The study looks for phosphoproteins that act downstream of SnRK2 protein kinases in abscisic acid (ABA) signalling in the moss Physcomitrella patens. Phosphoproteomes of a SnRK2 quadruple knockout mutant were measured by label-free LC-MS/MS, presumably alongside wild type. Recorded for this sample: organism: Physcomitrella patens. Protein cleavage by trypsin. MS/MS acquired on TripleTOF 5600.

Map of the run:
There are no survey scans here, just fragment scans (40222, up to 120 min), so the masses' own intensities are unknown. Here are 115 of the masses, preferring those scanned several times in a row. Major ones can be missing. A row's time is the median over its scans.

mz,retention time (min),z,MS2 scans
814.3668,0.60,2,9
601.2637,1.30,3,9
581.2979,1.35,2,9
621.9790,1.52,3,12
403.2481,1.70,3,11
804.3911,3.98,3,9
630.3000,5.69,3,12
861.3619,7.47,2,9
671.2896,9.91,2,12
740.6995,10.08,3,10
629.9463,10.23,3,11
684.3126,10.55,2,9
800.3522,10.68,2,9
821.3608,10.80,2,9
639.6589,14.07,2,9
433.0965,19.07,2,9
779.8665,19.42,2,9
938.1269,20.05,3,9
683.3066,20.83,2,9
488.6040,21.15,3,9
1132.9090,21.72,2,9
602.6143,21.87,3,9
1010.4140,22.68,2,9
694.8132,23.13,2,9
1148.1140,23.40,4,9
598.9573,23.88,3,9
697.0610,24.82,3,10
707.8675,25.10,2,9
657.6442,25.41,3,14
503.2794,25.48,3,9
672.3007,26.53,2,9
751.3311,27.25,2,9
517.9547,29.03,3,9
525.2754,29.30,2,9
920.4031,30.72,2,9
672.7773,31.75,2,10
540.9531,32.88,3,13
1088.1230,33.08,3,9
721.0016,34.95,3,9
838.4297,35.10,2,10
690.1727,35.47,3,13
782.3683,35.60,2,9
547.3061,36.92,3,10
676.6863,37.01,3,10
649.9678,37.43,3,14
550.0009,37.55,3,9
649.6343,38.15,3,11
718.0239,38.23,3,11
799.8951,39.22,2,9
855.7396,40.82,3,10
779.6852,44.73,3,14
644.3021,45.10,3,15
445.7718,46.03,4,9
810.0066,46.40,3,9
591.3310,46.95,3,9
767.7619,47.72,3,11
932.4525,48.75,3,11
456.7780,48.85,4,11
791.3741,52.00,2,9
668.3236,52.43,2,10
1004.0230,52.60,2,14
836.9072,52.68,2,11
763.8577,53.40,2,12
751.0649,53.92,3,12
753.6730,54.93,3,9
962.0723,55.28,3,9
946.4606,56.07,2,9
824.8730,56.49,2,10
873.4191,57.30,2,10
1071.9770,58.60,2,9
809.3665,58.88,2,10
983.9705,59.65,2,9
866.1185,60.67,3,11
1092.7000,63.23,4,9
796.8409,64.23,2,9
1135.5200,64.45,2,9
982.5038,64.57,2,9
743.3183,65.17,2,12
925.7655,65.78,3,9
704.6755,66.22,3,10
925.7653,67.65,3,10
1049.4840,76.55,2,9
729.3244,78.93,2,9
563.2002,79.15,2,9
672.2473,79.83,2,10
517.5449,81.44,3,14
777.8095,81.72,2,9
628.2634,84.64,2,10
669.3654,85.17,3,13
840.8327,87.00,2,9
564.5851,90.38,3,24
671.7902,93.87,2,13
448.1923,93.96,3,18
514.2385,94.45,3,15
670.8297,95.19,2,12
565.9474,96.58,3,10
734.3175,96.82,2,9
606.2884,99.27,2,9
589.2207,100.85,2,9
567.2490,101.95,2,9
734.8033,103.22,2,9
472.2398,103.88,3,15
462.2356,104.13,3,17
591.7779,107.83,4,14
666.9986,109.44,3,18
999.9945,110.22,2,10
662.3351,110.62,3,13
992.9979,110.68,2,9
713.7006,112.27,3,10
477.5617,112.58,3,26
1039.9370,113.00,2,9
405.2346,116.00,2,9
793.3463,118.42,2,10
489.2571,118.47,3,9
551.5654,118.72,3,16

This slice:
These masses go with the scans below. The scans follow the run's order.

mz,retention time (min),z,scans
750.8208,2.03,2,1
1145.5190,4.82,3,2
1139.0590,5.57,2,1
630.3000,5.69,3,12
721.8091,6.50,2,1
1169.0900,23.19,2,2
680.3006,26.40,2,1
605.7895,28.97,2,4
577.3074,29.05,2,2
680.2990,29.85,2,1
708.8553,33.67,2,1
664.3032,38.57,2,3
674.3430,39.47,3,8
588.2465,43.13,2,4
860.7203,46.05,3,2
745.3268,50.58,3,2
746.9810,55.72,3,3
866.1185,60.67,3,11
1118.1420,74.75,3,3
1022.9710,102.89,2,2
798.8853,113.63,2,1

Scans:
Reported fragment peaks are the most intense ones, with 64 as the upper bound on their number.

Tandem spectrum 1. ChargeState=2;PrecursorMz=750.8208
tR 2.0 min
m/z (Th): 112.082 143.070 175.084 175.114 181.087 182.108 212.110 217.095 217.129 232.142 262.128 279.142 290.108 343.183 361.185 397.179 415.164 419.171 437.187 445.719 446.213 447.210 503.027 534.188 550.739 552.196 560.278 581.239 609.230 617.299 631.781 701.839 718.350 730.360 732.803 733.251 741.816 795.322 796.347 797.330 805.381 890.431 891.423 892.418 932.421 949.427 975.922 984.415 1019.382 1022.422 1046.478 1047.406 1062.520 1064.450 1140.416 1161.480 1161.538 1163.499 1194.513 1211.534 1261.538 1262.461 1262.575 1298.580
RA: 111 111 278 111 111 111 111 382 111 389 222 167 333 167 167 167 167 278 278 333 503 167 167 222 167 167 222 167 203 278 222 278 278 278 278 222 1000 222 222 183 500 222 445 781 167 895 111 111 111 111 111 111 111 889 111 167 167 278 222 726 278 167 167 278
Possible peptides:
* W(ox)SFDGSSTGQAEGR: probable
Labelled peaks: 232.142 [y2]; 361.185 [y3]; 560.278 [y5]; 617.299 [y6]; 718.350 [y7]; 805.381 [y8]; 892.418 [y9]; 949.427 [y10]; 1064.450 [y11]; 1211.534 [y12]; 1298.580 [y13]; 437.187 [b3]; 609.230 [b5]; 932.421 [y10-NH3]; 1194.513 [y12-NH3]; 419.171 [b3-H2O]; 534.188 [b4-H2O]; 175.084 [a1]; 581.239 [a5]; 741.816 [precursor-H2O++]

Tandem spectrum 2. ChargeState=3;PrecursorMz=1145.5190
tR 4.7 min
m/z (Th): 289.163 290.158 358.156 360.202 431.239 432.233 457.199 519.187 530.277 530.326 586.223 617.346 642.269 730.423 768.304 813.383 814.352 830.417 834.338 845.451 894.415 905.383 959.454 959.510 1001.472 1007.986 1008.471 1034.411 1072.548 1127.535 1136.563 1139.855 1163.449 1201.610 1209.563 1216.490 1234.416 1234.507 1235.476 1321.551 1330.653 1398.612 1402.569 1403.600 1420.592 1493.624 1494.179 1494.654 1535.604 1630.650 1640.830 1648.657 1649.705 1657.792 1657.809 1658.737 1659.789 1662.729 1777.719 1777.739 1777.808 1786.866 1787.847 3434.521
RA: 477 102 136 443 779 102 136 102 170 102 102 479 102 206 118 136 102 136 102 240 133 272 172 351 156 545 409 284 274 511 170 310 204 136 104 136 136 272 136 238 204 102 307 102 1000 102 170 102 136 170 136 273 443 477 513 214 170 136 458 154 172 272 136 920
Possible peptides:
* DPSEQNYAEEASVDIEPTEEELNDLSVAANR: secure
Labelled peaks: 289.163 [y2]; 360.202 [y3]; 431.239 [y4]; 617.346 [y6]; 730.423 [y7]; 845.451 [y8]; 1201.610 [y11]; 1330.653 [y12]; 1657.809 [y15]; 1786.866 [y16]; 1007.986 [y18++]; 1136.563 [y21++]; 834.338 [b7]; 1034.411 [b9]; 1163.449 [b10]; 1234.507 [b11]; 1420.592 [b13]; 1535.604 [b14]; 1777.739 [b16]; 1127.535 [y21-H2O++]; 1216.490 [b11-H2O]; 1402.569 [b13-H2O]; 1139.855 [precursor-NH3+++]

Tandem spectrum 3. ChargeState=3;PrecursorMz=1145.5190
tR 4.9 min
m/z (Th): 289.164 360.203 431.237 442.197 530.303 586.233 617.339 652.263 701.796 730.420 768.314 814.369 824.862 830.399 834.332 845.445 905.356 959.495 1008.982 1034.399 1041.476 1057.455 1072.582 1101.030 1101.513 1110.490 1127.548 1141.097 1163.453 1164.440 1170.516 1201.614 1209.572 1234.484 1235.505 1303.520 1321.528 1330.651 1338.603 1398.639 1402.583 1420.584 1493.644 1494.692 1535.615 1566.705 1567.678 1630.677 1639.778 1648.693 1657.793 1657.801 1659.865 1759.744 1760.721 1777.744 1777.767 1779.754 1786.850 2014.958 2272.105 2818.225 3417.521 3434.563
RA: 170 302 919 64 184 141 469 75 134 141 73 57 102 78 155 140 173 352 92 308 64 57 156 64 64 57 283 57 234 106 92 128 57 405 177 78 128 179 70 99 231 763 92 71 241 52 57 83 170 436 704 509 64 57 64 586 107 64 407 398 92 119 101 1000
The same precursor as scan 2 and at about the same time. Shared peaks include that scan's y4, y6, y7, y8, y11, y12, y15 and y16.
Possible peptides:
* DPSEQNYAEEASVDIEPTEEELNDLSVAANR: favoured
* PDSEQNYAEEASVDIEPTEEELNDLSVAANR: outside chance
The order of two neighbouring residues is in doubt.
Labelled peaks for the first candidate: 289.164 [y2]; 360.203 [y3]; 431.237 [y4]; 530.303 [y5]; 617.339 [y6]; 730.420 [y7]; 845.445 [y8]; 959.495 [y9]; 1072.582 [y10]; 1201.614 [y11]; 1330.651 [y12]; 1657.801 [y15]; 1786.850 [y16]; 2014.958 [y18]; 1101.030 [y20++]; 2272.105 [y21]; 834.332 [b7]; 905.356 [b8]; 1034.399 [b9]; 1163.453 [b10]; 1234.484 [b11]; 1321.528 [b12]; 1420.584 [b13]; 1535.615 [b14]; 1648.693 [b15]; 1777.744 [b16]; 2818.225 [b25]; 1639.778 [y15-H2O]; 1127.548 [y21-H2O++]; 1494.692 [y27-H2O++]; 1303.520 [b12-H2O]; 1402.583 [b13-H2O]; 1630.677 [b15-H2O]; 1759.744 [b16-H2O]; 1760.721 [b16-NH3]; 442.197 [int PSEQ]; 586.233 [int PTEEE]

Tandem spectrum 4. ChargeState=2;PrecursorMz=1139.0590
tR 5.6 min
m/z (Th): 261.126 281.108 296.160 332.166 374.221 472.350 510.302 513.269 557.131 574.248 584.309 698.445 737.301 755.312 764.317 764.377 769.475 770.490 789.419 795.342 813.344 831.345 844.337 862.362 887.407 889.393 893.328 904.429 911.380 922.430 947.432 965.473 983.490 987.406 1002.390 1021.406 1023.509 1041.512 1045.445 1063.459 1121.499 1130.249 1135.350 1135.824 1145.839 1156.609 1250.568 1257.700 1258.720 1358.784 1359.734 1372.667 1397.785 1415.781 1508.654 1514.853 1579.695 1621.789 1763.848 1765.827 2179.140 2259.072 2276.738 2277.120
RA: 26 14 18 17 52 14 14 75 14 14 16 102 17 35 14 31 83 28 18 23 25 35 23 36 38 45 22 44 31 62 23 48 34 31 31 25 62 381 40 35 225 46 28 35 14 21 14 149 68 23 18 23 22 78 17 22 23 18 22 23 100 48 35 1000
Possible peptides:
* M(ox)LAYS(ph)TVGTPDYIAPEVLLK: uncertain
* M(ox)LAY(ph)STVGTPDYIAPEVLLK: outside chance
* M(ox)LAYST(ph)VGTPDYIAPEVLLK: outside chance
Too few site-determining ions to place the modification firmly.
Labelled peaks for the first candidate: 472.350 [y4]; 698.445 [y6]; 769.475 [y7]; 1257.700 [y11]; 1358.784 [y12]; 1415.781 [y13]; 1514.853 [y14]; 261.126 [b2]; 332.166 [b3]; 1508.654 [b13]; 1579.695 [b14]; 1397.785 [y13-H2O]; 764.377 [b7-H3PO4]; 844.337 [b7-H2O]; 922.430 [b9-H3PO4]; 1002.390 [b9-H2O]; 2277.120 [precursor]

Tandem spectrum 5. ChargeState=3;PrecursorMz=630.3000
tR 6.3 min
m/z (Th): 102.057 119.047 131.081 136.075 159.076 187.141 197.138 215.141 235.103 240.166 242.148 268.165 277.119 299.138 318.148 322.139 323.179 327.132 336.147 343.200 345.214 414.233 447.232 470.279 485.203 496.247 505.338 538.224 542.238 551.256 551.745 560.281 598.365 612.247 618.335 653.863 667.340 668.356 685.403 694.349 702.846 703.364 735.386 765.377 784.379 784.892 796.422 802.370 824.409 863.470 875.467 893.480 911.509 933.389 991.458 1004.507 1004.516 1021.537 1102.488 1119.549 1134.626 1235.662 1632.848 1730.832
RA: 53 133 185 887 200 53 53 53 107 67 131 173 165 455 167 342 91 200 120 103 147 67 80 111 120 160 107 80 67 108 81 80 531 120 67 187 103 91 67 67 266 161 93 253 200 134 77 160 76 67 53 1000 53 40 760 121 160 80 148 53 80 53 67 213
Possible peptides:
* SAYYATLQPES(ph)PRPTK: secure
Labelled peaks: 345.214 [y3]; 598.365 [y5]; 765.377 [y6]; 991.458 [y8]; 667.340 [y11++]; 702.846 [y12++]; 784.379 [y13++]; 1730.832 [y14]; 159.076 [b2]; 322.139 [b3]; 485.203 [b4]; 796.422 [y7-H3PO4]; 893.480 [y8-H3PO4]; 1021.537 [y9-H3PO4]; 1102.488 [y9-NH3]; 551.256 [y9-H2O++]; 551.745 [y9-NH3++]; 1134.626 [y10-H3PO4]; 1235.662 [y11-H3PO4]; 618.335 [y11-H3PO4++]; 653.863 [y12-H3PO4++]; 735.386 [y13-H3PO4++]; 1632.848 [y14-H3PO4]; 538.224 [b5-H2O]; 131.081 [a2]; 215.141 [int TL]; 242.148 [int LQ]; 299.138 [int YY-CO]; 327.132 [int YY]; 343.200 [int TLQ]; 414.233 [int ATLQ]; 136.075 [immonium Y]

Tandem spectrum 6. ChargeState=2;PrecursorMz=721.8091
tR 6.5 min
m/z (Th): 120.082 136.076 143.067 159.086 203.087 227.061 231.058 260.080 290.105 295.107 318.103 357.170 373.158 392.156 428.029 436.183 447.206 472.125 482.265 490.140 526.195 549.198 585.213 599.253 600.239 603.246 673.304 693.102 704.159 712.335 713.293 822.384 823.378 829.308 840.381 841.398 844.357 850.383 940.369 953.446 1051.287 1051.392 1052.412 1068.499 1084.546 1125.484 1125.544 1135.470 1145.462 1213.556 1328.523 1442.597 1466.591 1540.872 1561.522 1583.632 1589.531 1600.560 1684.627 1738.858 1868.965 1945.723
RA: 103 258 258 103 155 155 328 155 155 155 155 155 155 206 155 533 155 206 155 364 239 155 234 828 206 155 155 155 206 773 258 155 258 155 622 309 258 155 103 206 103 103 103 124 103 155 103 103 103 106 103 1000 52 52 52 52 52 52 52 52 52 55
Possible peptides:
* DDSGDIQLYC(cam)EK: secure
Labelled peaks: 436.183 [y3]; 599.253 [y4]; 712.335 [y5]; 840.381 [y6]; 1068.499 [y8]; 1125.544 [y9]; 231.058 [b2]; 490.140 [b5]; 844.357 [b8]; 822.384 [y6-H2O]; 823.378 [y6-NH3]; 472.125 [b5-H2O]; 585.213 [b6-H2O]; 713.293 [precursor-NH3++]; 1442.597 [precursor]; 136.076 [immonium Y]

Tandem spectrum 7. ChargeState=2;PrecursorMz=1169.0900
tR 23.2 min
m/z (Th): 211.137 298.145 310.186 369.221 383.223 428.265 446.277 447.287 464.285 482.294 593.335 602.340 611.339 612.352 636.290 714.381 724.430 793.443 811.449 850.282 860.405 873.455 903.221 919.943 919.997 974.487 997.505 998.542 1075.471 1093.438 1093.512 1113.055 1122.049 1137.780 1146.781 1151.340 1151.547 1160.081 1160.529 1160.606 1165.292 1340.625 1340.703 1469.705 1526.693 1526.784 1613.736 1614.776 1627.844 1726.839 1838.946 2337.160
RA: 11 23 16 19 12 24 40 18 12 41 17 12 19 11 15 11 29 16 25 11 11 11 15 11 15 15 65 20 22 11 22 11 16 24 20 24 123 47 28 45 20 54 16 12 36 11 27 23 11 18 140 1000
Possible peptides:
* IPAESLLSGEPVEDWYQLYK: probable
Labelled peaks: 714.381 [y5]; 1469.705 [y11]; 1526.693 [y12]; 1613.736 [y13]; 1726.839 [y14]; 611.339 [b6]; 724.430 [b7]; 811.449 [b8]; 997.505 [b10]; 593.335 [b6-H2O]; 793.443 [b8-H2O]; 1160.081 [precursor-H2O++]; 2337.160 [precursor]

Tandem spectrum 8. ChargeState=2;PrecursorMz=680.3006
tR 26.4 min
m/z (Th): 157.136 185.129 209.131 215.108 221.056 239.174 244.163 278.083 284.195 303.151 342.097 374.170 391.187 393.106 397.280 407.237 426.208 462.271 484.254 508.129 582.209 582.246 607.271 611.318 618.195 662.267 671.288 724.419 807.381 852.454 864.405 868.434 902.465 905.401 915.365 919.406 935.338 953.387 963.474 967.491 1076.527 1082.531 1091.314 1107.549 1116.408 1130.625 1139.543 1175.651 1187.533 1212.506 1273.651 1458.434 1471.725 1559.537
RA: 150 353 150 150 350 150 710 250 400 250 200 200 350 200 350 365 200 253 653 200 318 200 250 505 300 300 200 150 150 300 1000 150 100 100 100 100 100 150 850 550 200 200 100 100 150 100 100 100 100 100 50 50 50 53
Possible peptides:
* M(diox)GGDDGALGFYPK: probable
Labelled peaks: 244.163 [y2]; 611.318 [y5]; 852.454 [y8]; 967.491 [y9]; 484.254 [y9++]; 1082.531 [y10]; 1139.543 [y11]; 221.056 [b2]; 278.083 [b3]; 393.106 [b4]; 508.129 [b5]; 618.195 [b7-H2O]; 935.338 [b10-H2O]; 671.288 [precursor-H2O++]

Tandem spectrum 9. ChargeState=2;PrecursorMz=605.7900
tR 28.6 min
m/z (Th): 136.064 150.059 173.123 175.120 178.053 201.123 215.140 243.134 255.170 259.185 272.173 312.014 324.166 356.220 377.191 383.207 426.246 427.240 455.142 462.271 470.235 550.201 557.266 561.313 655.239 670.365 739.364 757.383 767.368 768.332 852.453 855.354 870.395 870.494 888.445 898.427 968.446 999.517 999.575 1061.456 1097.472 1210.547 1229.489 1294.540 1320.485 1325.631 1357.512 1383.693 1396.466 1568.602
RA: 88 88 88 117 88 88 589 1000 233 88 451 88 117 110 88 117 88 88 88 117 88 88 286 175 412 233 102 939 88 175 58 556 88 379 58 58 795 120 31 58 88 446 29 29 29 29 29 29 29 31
Possible peptides:
* IEISLSES(ph)PR: secure
Labelled peaks: 175.120 [y1]; 272.173 [y2]; 655.239 [y5]; 768.332 [y6]; 855.354 [y7]; 968.446 [y8]; 1097.472 [y9]; 243.134 [b2]; 356.220 [b3]; 470.235 [y4-H3PO4]; 550.201 [y4-H2O]; 557.266 [y5-H3PO4]; 670.365 [y6-H3PO4]; 757.383 [y7-H3PO4]; 999.517 [y9-H3PO4]; 215.140 [a2]; 201.123 [int IS]

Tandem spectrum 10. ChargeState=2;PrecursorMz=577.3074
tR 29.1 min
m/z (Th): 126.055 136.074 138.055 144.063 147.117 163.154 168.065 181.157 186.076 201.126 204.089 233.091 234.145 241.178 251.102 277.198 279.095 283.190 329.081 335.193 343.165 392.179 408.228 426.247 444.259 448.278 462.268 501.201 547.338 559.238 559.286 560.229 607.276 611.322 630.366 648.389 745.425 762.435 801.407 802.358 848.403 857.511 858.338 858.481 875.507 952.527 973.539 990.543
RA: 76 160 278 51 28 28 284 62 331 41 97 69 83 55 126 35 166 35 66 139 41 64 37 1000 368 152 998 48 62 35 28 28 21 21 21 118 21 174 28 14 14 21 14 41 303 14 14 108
Possible peptides:
* YDLNTVITSK: secure
Labelled peaks: 234.145 [y2]; 335.193 [y3]; 448.278 [y4]; 547.338 [y5]; 648.389 [y6]; 762.435 [y7]; 875.507 [y8]; 990.543 [y9]; 279.095 [b2]; 392.179 [b3]; 607.276 [b5]; 857.511 [y8-H2O]; 858.481 [y8-NH3]; 973.539 [y9-NH3]; 801.407 [b7-H2O]; 251.102 [a2]; 136.074 [immonium Y]

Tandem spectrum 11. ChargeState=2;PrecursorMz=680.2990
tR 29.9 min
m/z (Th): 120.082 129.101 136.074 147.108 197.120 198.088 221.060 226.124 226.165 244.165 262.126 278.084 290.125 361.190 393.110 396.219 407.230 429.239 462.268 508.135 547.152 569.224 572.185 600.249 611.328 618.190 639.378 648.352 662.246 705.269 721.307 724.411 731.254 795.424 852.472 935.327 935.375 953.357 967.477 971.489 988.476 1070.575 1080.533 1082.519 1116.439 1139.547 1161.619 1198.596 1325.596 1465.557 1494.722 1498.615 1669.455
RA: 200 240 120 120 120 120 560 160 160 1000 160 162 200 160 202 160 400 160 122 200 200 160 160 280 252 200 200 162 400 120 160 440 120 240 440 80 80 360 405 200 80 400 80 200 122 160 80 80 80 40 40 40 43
Same precursor as scan 8, but 3 min later. The peaks in common include scan 8's b4, b5, y2, y5, y8, y9, y10 and y11.
Possible peptides:
* M(diox)GGDDGALGFYPK: probable
Labelled peaks: 244.165 [y2]; 407.230 [y3]; 611.328 [y5]; 724.411 [y6]; 852.472 [y8]; 967.477 [y9]; 1082.519 [y10]; 1139.547 [y11]; 221.060 [b2]; 278.084 [b3]; 393.110 [b4]; 508.135 [b5]; 953.357 [b10]; 1116.439 [b11]; 547.152 [b6-H2O]; 618.190 [b7-H2O]; 731.254 [b8-H2O]; 120.082 [immonium F]; 136.074 [immonium Y]

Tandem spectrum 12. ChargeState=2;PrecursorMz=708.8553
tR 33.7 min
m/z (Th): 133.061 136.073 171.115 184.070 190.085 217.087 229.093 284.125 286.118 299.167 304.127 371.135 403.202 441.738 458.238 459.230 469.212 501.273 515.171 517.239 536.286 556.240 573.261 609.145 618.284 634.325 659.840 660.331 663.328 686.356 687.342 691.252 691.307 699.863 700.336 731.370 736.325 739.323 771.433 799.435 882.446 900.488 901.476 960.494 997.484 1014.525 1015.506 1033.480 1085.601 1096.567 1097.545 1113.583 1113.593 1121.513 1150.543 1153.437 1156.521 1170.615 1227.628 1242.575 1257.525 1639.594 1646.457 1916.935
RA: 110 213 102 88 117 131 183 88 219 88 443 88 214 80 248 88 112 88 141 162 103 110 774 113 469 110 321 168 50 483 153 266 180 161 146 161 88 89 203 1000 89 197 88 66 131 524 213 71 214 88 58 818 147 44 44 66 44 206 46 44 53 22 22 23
Possible peptides:
* RSVDDLITNVGGGGG: secure
Labelled peaks: 133.061 [y2]; 190.085 [y3]; 304.127 [y5]; 517.239 [y7]; 618.284 [y8]; 731.370 [y9]; 458.238 [b4]; 573.261 [b5]; 686.356 [b6]; 799.435 [b7]; 900.488 [b8]; 1014.525 [b9]; 1113.593 [b10]; 1170.615 [b11]; 1227.628 [b12]; 229.093 [y4-H2O]; 556.240 [b5-NH3]; 441.738 [b8-H2O++]; 997.484 [b9-NH3]; 1096.567 [b10-NH3]; 634.325 [b13-NH3++]; 1085.601 [a10]; 699.863 [precursor-H2O++]

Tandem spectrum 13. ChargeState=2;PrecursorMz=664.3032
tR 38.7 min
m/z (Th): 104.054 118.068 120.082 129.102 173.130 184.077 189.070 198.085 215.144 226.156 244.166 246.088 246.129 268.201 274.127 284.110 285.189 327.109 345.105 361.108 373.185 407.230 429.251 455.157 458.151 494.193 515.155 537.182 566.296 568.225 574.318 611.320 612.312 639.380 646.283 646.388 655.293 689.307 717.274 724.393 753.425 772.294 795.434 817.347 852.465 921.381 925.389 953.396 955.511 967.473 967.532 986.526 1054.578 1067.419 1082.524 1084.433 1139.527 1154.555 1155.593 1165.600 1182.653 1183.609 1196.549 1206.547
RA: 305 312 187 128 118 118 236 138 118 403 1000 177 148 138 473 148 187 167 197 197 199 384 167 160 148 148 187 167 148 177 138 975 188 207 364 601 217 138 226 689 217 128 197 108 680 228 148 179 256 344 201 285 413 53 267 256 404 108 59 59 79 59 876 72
Relative to scan 11, this peptide measures about 31.99 Da lighter. Recurring here: that scan's y2, y3, y5, y8, y9, y10 and y11. Shifted by that mass: scan 11's b2 to 189.070, b3 to 246.088, b10 to 921.381, b11 to 1084.433.
Possible peptides:
* MGGDDGALGFYPK: secure
Labelled peaks: 244.166 [y2]; 407.230 [y3]; 611.320 [y5]; 724.393 [y6]; 795.434 [y7]; 852.465 [y8]; 967.473 [y9]; 1082.524 [y10]; 1139.527 [y11]; 1196.549 [y12]; 189.070 [b2]; 246.088 [b3]; 717.274 [b8]; 921.381 [b10]; 1084.433 [b11]; 129.102 [y1-H2O]; 515.155 [b6-H2O]; 655.293 [precursor-H2O++]; 104.054 [immonium M]; 120.082 [immonium F]

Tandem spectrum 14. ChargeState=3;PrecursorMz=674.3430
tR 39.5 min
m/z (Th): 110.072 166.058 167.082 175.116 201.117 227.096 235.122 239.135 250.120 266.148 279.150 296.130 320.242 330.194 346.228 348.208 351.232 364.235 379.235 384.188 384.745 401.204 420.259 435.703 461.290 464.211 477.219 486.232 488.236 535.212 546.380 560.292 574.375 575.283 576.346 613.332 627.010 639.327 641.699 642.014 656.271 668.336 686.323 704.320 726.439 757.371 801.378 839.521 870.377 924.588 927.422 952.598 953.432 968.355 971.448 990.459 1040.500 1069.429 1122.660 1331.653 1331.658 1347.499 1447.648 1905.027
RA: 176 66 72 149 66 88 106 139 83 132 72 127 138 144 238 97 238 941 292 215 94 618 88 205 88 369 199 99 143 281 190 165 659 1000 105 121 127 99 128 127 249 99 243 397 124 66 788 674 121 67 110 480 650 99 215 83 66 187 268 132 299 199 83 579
Possible peptides:
* LIHPIPPAITS(ph)PESSPER: uncertain
* LIHPLPPAITS(ph)PESSPER: uncertain
The I/L forms fit the peaks equally well.
Labelled peaks for the first candidate: 175.116 [y1]; 575.283 [y5]; 704.320 [y6]; 801.378 [y7]; 968.355 [y8]; 1069.429 [y9]; 535.212 [y9++]; 1447.648 [y13]; 364.235 [b3]; 461.290 [b4]; 574.375 [b5]; 384.745 [b7++]; 839.521 [b8]; 420.259 [b8++]; 952.598 [b9]; 384.188 [y3-NH3]; 686.323 [y6-H2O]; 435.703 [y8-H3PO4++]; 971.448 [y9-H3PO4]; 486.232 [y9-H3PO4++]; 346.228 [b3-H2O]; 1122.660 [b11-H3PO4]; 546.380 [a5]; 668.336 [precursor-H2O+++]; 266.148 [int PPA]; 379.235 [int IPPA]; 110.072 [immonium H]

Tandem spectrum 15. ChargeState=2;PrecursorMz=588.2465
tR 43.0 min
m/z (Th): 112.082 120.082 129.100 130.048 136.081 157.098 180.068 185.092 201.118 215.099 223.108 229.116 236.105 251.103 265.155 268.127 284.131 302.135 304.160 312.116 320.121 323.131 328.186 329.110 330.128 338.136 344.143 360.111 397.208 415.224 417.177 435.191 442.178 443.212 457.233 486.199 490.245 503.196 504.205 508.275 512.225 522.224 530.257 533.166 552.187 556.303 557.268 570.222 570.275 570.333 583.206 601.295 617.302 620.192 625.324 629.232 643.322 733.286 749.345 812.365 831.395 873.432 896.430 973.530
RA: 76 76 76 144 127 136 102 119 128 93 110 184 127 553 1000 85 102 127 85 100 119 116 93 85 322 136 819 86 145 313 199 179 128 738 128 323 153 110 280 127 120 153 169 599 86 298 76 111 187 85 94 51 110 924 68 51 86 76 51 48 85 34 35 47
Possible peptides:
* IDDVISPSS(ph)Y: probable
* IDDVISPS(ph)SY: outside chance
Too few site-determining ions to place the modification firmly.
Labelled peaks for the first candidate: 533.166 [y4]; 620.192 [y5]; 733.286 [y6]; 229.116 [b2]; 344.143 [b3]; 443.212 [b4]; 556.303 [b5]; 643.322 [b6]; 251.103 [y2-H3PO4]; 338.136 [y3-H3PO4]; 435.191 [y4-H3PO4]; 522.224 [y5-H3PO4]; 625.324 [b6-H2O]; 896.430 [b9-H3PO4]; 157.098 [int SP-CO]; 185.092 [int SP]; 328.186 [int DVI]; 330.128 [int DDV]

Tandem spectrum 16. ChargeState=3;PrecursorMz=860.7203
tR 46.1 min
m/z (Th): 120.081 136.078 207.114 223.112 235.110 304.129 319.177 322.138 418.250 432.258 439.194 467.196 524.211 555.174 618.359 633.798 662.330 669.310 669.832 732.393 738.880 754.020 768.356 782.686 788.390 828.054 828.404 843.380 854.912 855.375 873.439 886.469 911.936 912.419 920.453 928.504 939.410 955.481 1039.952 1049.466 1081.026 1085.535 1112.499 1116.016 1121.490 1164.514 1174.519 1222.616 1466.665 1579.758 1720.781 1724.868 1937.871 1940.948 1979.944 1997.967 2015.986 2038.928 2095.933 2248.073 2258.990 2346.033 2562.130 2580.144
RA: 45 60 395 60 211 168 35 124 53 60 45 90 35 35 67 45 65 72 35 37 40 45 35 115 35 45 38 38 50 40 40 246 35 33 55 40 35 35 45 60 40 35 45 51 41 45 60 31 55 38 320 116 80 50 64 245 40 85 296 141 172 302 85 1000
Possible peptides:
* SFSYGTDNELEAGRS(ph)PGNSVLGSR: secure
Labelled peaks: 319.177 [y3]; 432.258 [y4]; 618.359 [y6]; 732.393 [y7]; 886.469 [y9]; 633.798 [y12++]; 669.310 [y13++]; 1466.665 [y14]; 1579.758 [y15]; 854.912 [y16++]; 911.936 [y17++]; 1937.871 [y18]; 2038.928 [y19]; 2095.933 [y20]; 2258.990 [y21]; 2346.033 [y22]; 782.686 [y22+++]; 235.110 [b2]; 322.138 [b3]; 955.481 [y10-H3PO4]; 1724.868 [y17-H3PO4]; 920.453 [y18-H3PO4++]; 1940.948 [y19-H3PO4]; 1997.967 [y20-H3PO4]; 1039.952 [y20-NH3++]; 1081.026 [y21-H3PO4++]; 1121.490 [y21-NH3++]; 2248.073 [y22-H3PO4]; 1164.514 [y22-H2O++]; 304.129 [b3-H2O]; 467.196 [b4-H2O]; 524.211 [b5-H2O]; 207.114 [a2]; 828.054 [precursor-H3PO4+++]; 2580.144 [precursor]; 120.081 [immonium F]; 136.078 [immonium Y]

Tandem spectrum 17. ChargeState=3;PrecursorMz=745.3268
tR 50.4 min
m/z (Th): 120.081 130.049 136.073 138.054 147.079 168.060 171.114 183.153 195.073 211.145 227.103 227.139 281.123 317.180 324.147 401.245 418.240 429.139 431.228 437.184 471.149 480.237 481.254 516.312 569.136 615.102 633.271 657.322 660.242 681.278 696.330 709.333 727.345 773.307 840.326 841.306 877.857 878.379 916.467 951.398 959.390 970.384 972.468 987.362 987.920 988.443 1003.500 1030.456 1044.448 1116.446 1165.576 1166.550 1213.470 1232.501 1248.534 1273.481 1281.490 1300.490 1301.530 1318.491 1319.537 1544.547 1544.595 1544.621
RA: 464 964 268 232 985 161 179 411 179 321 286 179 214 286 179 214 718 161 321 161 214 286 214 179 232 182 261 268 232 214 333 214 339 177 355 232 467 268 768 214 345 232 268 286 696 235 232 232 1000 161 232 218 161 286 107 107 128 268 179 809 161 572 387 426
Possible peptides:
* NDNSHGTNFEDSPEPIYGIQ: probable
Labelled peaks: 147.079 [y1]; 317.180 [y3]; 480.237 [y4]; 916.467 [y8]; 1003.500 [y9]; 840.326 [b8]; 1116.446 [b10]; 1318.491 [b12]; 1544.595 [b14]; 877.857 [b16++]; 959.390 [b17++]; 987.920 [b18++]; 1044.448 [b19++]; 130.049 [y1-NH3]; 970.384 [b9-NH3]; 1213.470 [b11-H2O]; 1300.490 [b12-H2O]; 171.114 [int GI]; 211.145 [int PI]; 227.103 [int PE]; 431.228 [int PIYG]; 657.322 [int PEPIYG]; 120.081 [immonium F]; 136.073 [immonium Y]

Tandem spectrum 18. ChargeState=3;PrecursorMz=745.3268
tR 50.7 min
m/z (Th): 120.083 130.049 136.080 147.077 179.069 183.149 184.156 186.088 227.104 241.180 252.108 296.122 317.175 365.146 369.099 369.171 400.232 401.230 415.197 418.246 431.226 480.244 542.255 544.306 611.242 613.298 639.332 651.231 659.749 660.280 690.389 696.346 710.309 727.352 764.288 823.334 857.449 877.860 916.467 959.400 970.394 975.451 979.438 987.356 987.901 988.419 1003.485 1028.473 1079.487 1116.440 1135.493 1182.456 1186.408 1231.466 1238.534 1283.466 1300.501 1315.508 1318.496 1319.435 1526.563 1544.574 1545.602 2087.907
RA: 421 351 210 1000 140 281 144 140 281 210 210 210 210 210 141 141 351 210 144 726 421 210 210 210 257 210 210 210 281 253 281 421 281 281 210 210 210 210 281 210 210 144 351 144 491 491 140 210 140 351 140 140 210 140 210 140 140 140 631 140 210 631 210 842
Same precursor as scan 17 and at about the same time. The peaks in common include that scan's b12, b14, b16++, b17++, b18++, y1, y4 and y8.
Possible peptides:
* NDNSHGTNFEDSPEPIYGIQ: probable
Labelled peaks: 147.077 [y1]; 480.244 [y4]; 690.389 [y6]; 916.467 [y8]; 1116.440 [b10]; 1231.466 [b11]; 1318.496 [b12]; 659.749 [b12++]; 1544.574 [b14]; 877.860 [b16++]; 959.400 [b17++]; 987.901 [b18++]; 2087.907 [b19]; 130.049 [y1-NH3]; 1300.501 [b12-H2O]; 651.231 [b12-NH3++]; 1526.563 [b14-H2O]; 764.288 [b14-NH3++]; 227.104 [int PE]; 120.083 [immonium F]

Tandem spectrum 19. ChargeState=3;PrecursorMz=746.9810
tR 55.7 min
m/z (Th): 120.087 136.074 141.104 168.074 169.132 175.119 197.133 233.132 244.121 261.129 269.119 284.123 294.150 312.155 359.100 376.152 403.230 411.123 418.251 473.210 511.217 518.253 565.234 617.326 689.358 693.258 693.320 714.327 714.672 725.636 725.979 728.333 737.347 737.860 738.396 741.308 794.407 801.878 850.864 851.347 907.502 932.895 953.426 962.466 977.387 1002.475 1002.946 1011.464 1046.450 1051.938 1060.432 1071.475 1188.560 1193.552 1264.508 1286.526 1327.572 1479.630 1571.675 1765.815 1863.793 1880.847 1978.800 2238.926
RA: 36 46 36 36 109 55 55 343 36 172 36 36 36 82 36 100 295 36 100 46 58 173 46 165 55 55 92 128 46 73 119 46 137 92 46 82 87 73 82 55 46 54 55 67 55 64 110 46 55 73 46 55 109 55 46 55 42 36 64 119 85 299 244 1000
Possible peptides:
* M(ox)LDYEERPES(ph)FEVDVER: secure
Labelled peaks: 175.119 [y1]; 403.230 [y3]; 518.253 [y4]; 617.326 [y5]; 1060.432 [y8]; 1286.526 [y10]; 1571.675 [y12]; 850.864 [y13++]; 1863.793 [y14]; 1978.800 [y15]; 1046.450 [y16++]; 261.129 [b2]; 376.152 [b3]; 962.466 [y8-H3PO4]; 1188.560 [y10-H3PO4]; 737.347 [y12-H3PO4++]; 801.878 [y13-H3PO4++]; 1765.815 [y14-H3PO4]; 1880.847 [y15-H3PO4]; 312.155 [b3-CH4SO]; 233.132 [a2]; 714.327 [precursor-H3PO4+++]; 741.308 [precursor-NH3+++]; 2238.926 [precursor]; 136.074 [immonium Y]

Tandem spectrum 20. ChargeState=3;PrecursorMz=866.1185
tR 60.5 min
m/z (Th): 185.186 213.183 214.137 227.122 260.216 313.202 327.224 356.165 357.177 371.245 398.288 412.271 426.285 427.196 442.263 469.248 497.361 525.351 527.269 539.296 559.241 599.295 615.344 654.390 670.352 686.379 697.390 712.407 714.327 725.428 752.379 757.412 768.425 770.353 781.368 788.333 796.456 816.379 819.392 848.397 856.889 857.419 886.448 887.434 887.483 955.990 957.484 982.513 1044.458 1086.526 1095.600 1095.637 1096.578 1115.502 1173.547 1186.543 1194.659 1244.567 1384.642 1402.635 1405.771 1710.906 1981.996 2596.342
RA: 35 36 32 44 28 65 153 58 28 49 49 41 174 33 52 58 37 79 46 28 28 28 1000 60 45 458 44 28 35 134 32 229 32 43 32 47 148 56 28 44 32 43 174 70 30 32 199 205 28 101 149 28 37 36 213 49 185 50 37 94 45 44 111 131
Possible peptides:
* IVNVVEAAADIVGTASEAEAAPEELK: secure
Labelled peaks: 615.344 [y5]; 686.379 [y6]; 757.412 [y7]; 886.448 [y8]; 957.484 [y9]; 1086.526 [y10]; 1173.547 [y11]; 654.390 [b6]; 725.428 [b7]; 796.456 [b8]; 982.513 [b10]; 1095.600 [b11]; 1194.659 [b12]; 1710.906 [b18]; 1981.996 [b21]; 1384.642 [y14-H2O]; 1405.771 [b15-H2O]; 2596.342 [precursor]

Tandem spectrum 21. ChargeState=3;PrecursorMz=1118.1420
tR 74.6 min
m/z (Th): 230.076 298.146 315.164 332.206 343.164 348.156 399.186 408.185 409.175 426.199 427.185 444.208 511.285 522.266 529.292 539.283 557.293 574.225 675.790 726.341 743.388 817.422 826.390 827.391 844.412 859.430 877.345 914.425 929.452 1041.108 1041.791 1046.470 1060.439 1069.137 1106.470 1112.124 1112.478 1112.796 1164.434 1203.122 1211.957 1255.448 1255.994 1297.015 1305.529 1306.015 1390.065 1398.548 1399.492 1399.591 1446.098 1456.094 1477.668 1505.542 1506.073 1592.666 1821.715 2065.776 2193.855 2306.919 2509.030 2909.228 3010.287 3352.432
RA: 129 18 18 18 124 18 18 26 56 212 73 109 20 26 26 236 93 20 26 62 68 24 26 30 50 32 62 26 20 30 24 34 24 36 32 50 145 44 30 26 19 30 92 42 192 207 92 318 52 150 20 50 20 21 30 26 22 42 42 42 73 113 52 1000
Possible peptides:
* DNLTLWTSDLQDEGGDDQGKGDDM(ox)RPEEAE: probable
Labelled peaks: 574.225 [y5]; 1164.434 [y10]; 1592.666 [y14]; 1821.715 [y17]; 2065.776 [y19]; 2193.855 [y20]; 2306.919 [y21]; 2509.030 [y23]; 1305.529 [y24++]; 1398.548 [y25++]; 2909.228 [y26]; 3010.287 [y27]; 230.076 [b2]; 343.164 [b3]; 444.208 [b4]; 557.293 [b5]; 844.412 [b7]; 1046.470 [b9]; 1390.065 [b25++]; 1297.015 [y24-NH3++]; 1446.098 [y26-H2O++]; 426.199 [b4-H2O]; 427.185 [b4-NH3]; 539.283 [b5-H2O]; 726.341 [b6-NH3]; 827.391 [b7-NH3]; 914.425 [b8-NH3]; 315.164 [a3]; 1112.124 [precursor-H2O+++]; 1112.478 [precursor-NH3+++]

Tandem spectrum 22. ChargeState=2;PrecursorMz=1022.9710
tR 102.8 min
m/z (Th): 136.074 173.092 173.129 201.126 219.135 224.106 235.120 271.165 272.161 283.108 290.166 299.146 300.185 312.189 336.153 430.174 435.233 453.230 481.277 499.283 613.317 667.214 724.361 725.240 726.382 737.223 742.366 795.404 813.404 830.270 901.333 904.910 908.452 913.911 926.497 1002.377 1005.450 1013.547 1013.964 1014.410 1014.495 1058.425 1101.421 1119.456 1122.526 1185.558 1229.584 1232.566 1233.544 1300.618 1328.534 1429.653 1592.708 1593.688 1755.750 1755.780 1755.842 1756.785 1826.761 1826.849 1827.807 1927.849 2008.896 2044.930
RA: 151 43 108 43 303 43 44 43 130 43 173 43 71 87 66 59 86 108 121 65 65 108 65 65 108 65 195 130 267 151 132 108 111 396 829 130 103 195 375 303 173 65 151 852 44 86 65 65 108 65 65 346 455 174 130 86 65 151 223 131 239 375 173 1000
Possible peptides:
* SIVGAAQDAISGDDEYYATV: secure
Labelled peaks: 219.135 [y2]; 290.166 [y3]; 453.230 [y4]; 1119.456 [y10]; 201.126 [b2]; 499.283 [b6]; 742.366 [b8]; 813.404 [b9]; 926.497 [b10]; 1185.558 [b13]; 1300.618 [b14]; 1429.653 [b15]; 1592.708 [b16]; 1755.780 [b17]; 1927.849 [b19]; 272.161 [y3-H2O]; 1014.410 [y9-H2O]; 1101.421 [y10-H2O]; 1827.807 [y18-NH3]; 481.277 [b6-H2O]; 724.361 [b8-H2O]; 795.404 [b9-H2O]; 173.129 [a2]; 1013.964 [precursor-H2O++]; 2044.930 [precursor]; 173.092 [int AT]; 336.153 [int YAT]; 136.074 [immonium Y]; 1756.785 [b17 M+1]

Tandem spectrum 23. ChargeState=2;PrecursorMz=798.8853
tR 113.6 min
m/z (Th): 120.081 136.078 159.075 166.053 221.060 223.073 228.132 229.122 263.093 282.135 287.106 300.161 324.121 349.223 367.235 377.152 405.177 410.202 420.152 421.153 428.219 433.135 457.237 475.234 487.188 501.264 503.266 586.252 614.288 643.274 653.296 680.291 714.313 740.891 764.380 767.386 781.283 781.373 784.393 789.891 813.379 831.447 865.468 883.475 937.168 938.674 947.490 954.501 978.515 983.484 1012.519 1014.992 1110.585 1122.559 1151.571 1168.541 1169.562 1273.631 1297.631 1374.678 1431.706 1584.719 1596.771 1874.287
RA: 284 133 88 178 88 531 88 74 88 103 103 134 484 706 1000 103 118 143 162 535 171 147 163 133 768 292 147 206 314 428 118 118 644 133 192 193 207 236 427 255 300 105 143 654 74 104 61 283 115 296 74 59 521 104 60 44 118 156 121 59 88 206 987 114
Possible peptides:
* EAVQWGLVAGVYTGM(ox): probable
Labelled peaks: 166.053 [y1]; 223.073 [y2]; 324.121 [y3]; 487.188 [y4]; 586.252 [y5]; 643.274 [y6]; 714.313 [y7]; 813.379 [y8]; 983.484 [y10]; 1169.562 [y11]; 1297.631 [y12]; 300.161 [b3]; 428.219 [b4]; 614.288 [b5]; 784.393 [b7]; 883.475 [b8]; 954.501 [b9]; 1110.585 [b11]; 1374.678 [b13]; 1431.706 [b14]; 159.075 [y2-CH4SO]; 1151.571 [y11-H2O]; 410.202 [b4-H2O]; 653.296 [b6-H2O]; 767.386 [b7-NH3]; 865.468 [b8-H2O]; 789.891 [precursor-H2O++]; 1596.771 [precursor]; 228.132 [int VQ]; 136.078 [immonium Y]

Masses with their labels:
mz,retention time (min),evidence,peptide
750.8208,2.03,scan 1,W(ox)SFDGSSTGQAEGR
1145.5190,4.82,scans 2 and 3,DPSEQNYAEEASVDIEPTEEELNDLSVAANR
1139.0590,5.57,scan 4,M(ox)LAYS(ph)TVGTPDYIAPEVLLK (site uncertain)
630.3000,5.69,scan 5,SAYYATLQPES(ph)PRPTK
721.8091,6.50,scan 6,DDSGDIQLYC(cam)EK
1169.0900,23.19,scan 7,IPAESLLSGEPVEDWYQLYK
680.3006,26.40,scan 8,M(diox)GGDDGALGFYPK
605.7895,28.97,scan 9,IEISLSES(ph)PR
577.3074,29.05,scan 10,YDLNTVITSK
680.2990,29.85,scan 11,M(diox)GGDDGALGFYPK
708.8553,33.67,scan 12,RSVDDLITNVGGGGG
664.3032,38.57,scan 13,MGGDDGALGFYPK
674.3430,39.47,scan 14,LIHPIPPAITS(ph)PESSPER (I or L uncertain)
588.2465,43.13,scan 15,IDDVISPSS(ph)Y (site uncertain)
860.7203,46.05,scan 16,SFSYGTDNELEAGRS(ph)PGNSVLGSR
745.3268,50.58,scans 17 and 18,NDNSHGTNFEDSPEPIYGIQ
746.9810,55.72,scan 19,M(ox)LDYEERPES(ph)FEVDVER
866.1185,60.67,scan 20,IVNVVEAAADIVGTASEAEAAPEELK
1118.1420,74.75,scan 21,DNLTLWTSDLQDEGGDDQGKGDDM(ox)RPEEAE
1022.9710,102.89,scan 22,SIVGAAQDAISGDDEYYATV
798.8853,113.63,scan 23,EAVQWGLVAGVYTGM(ox)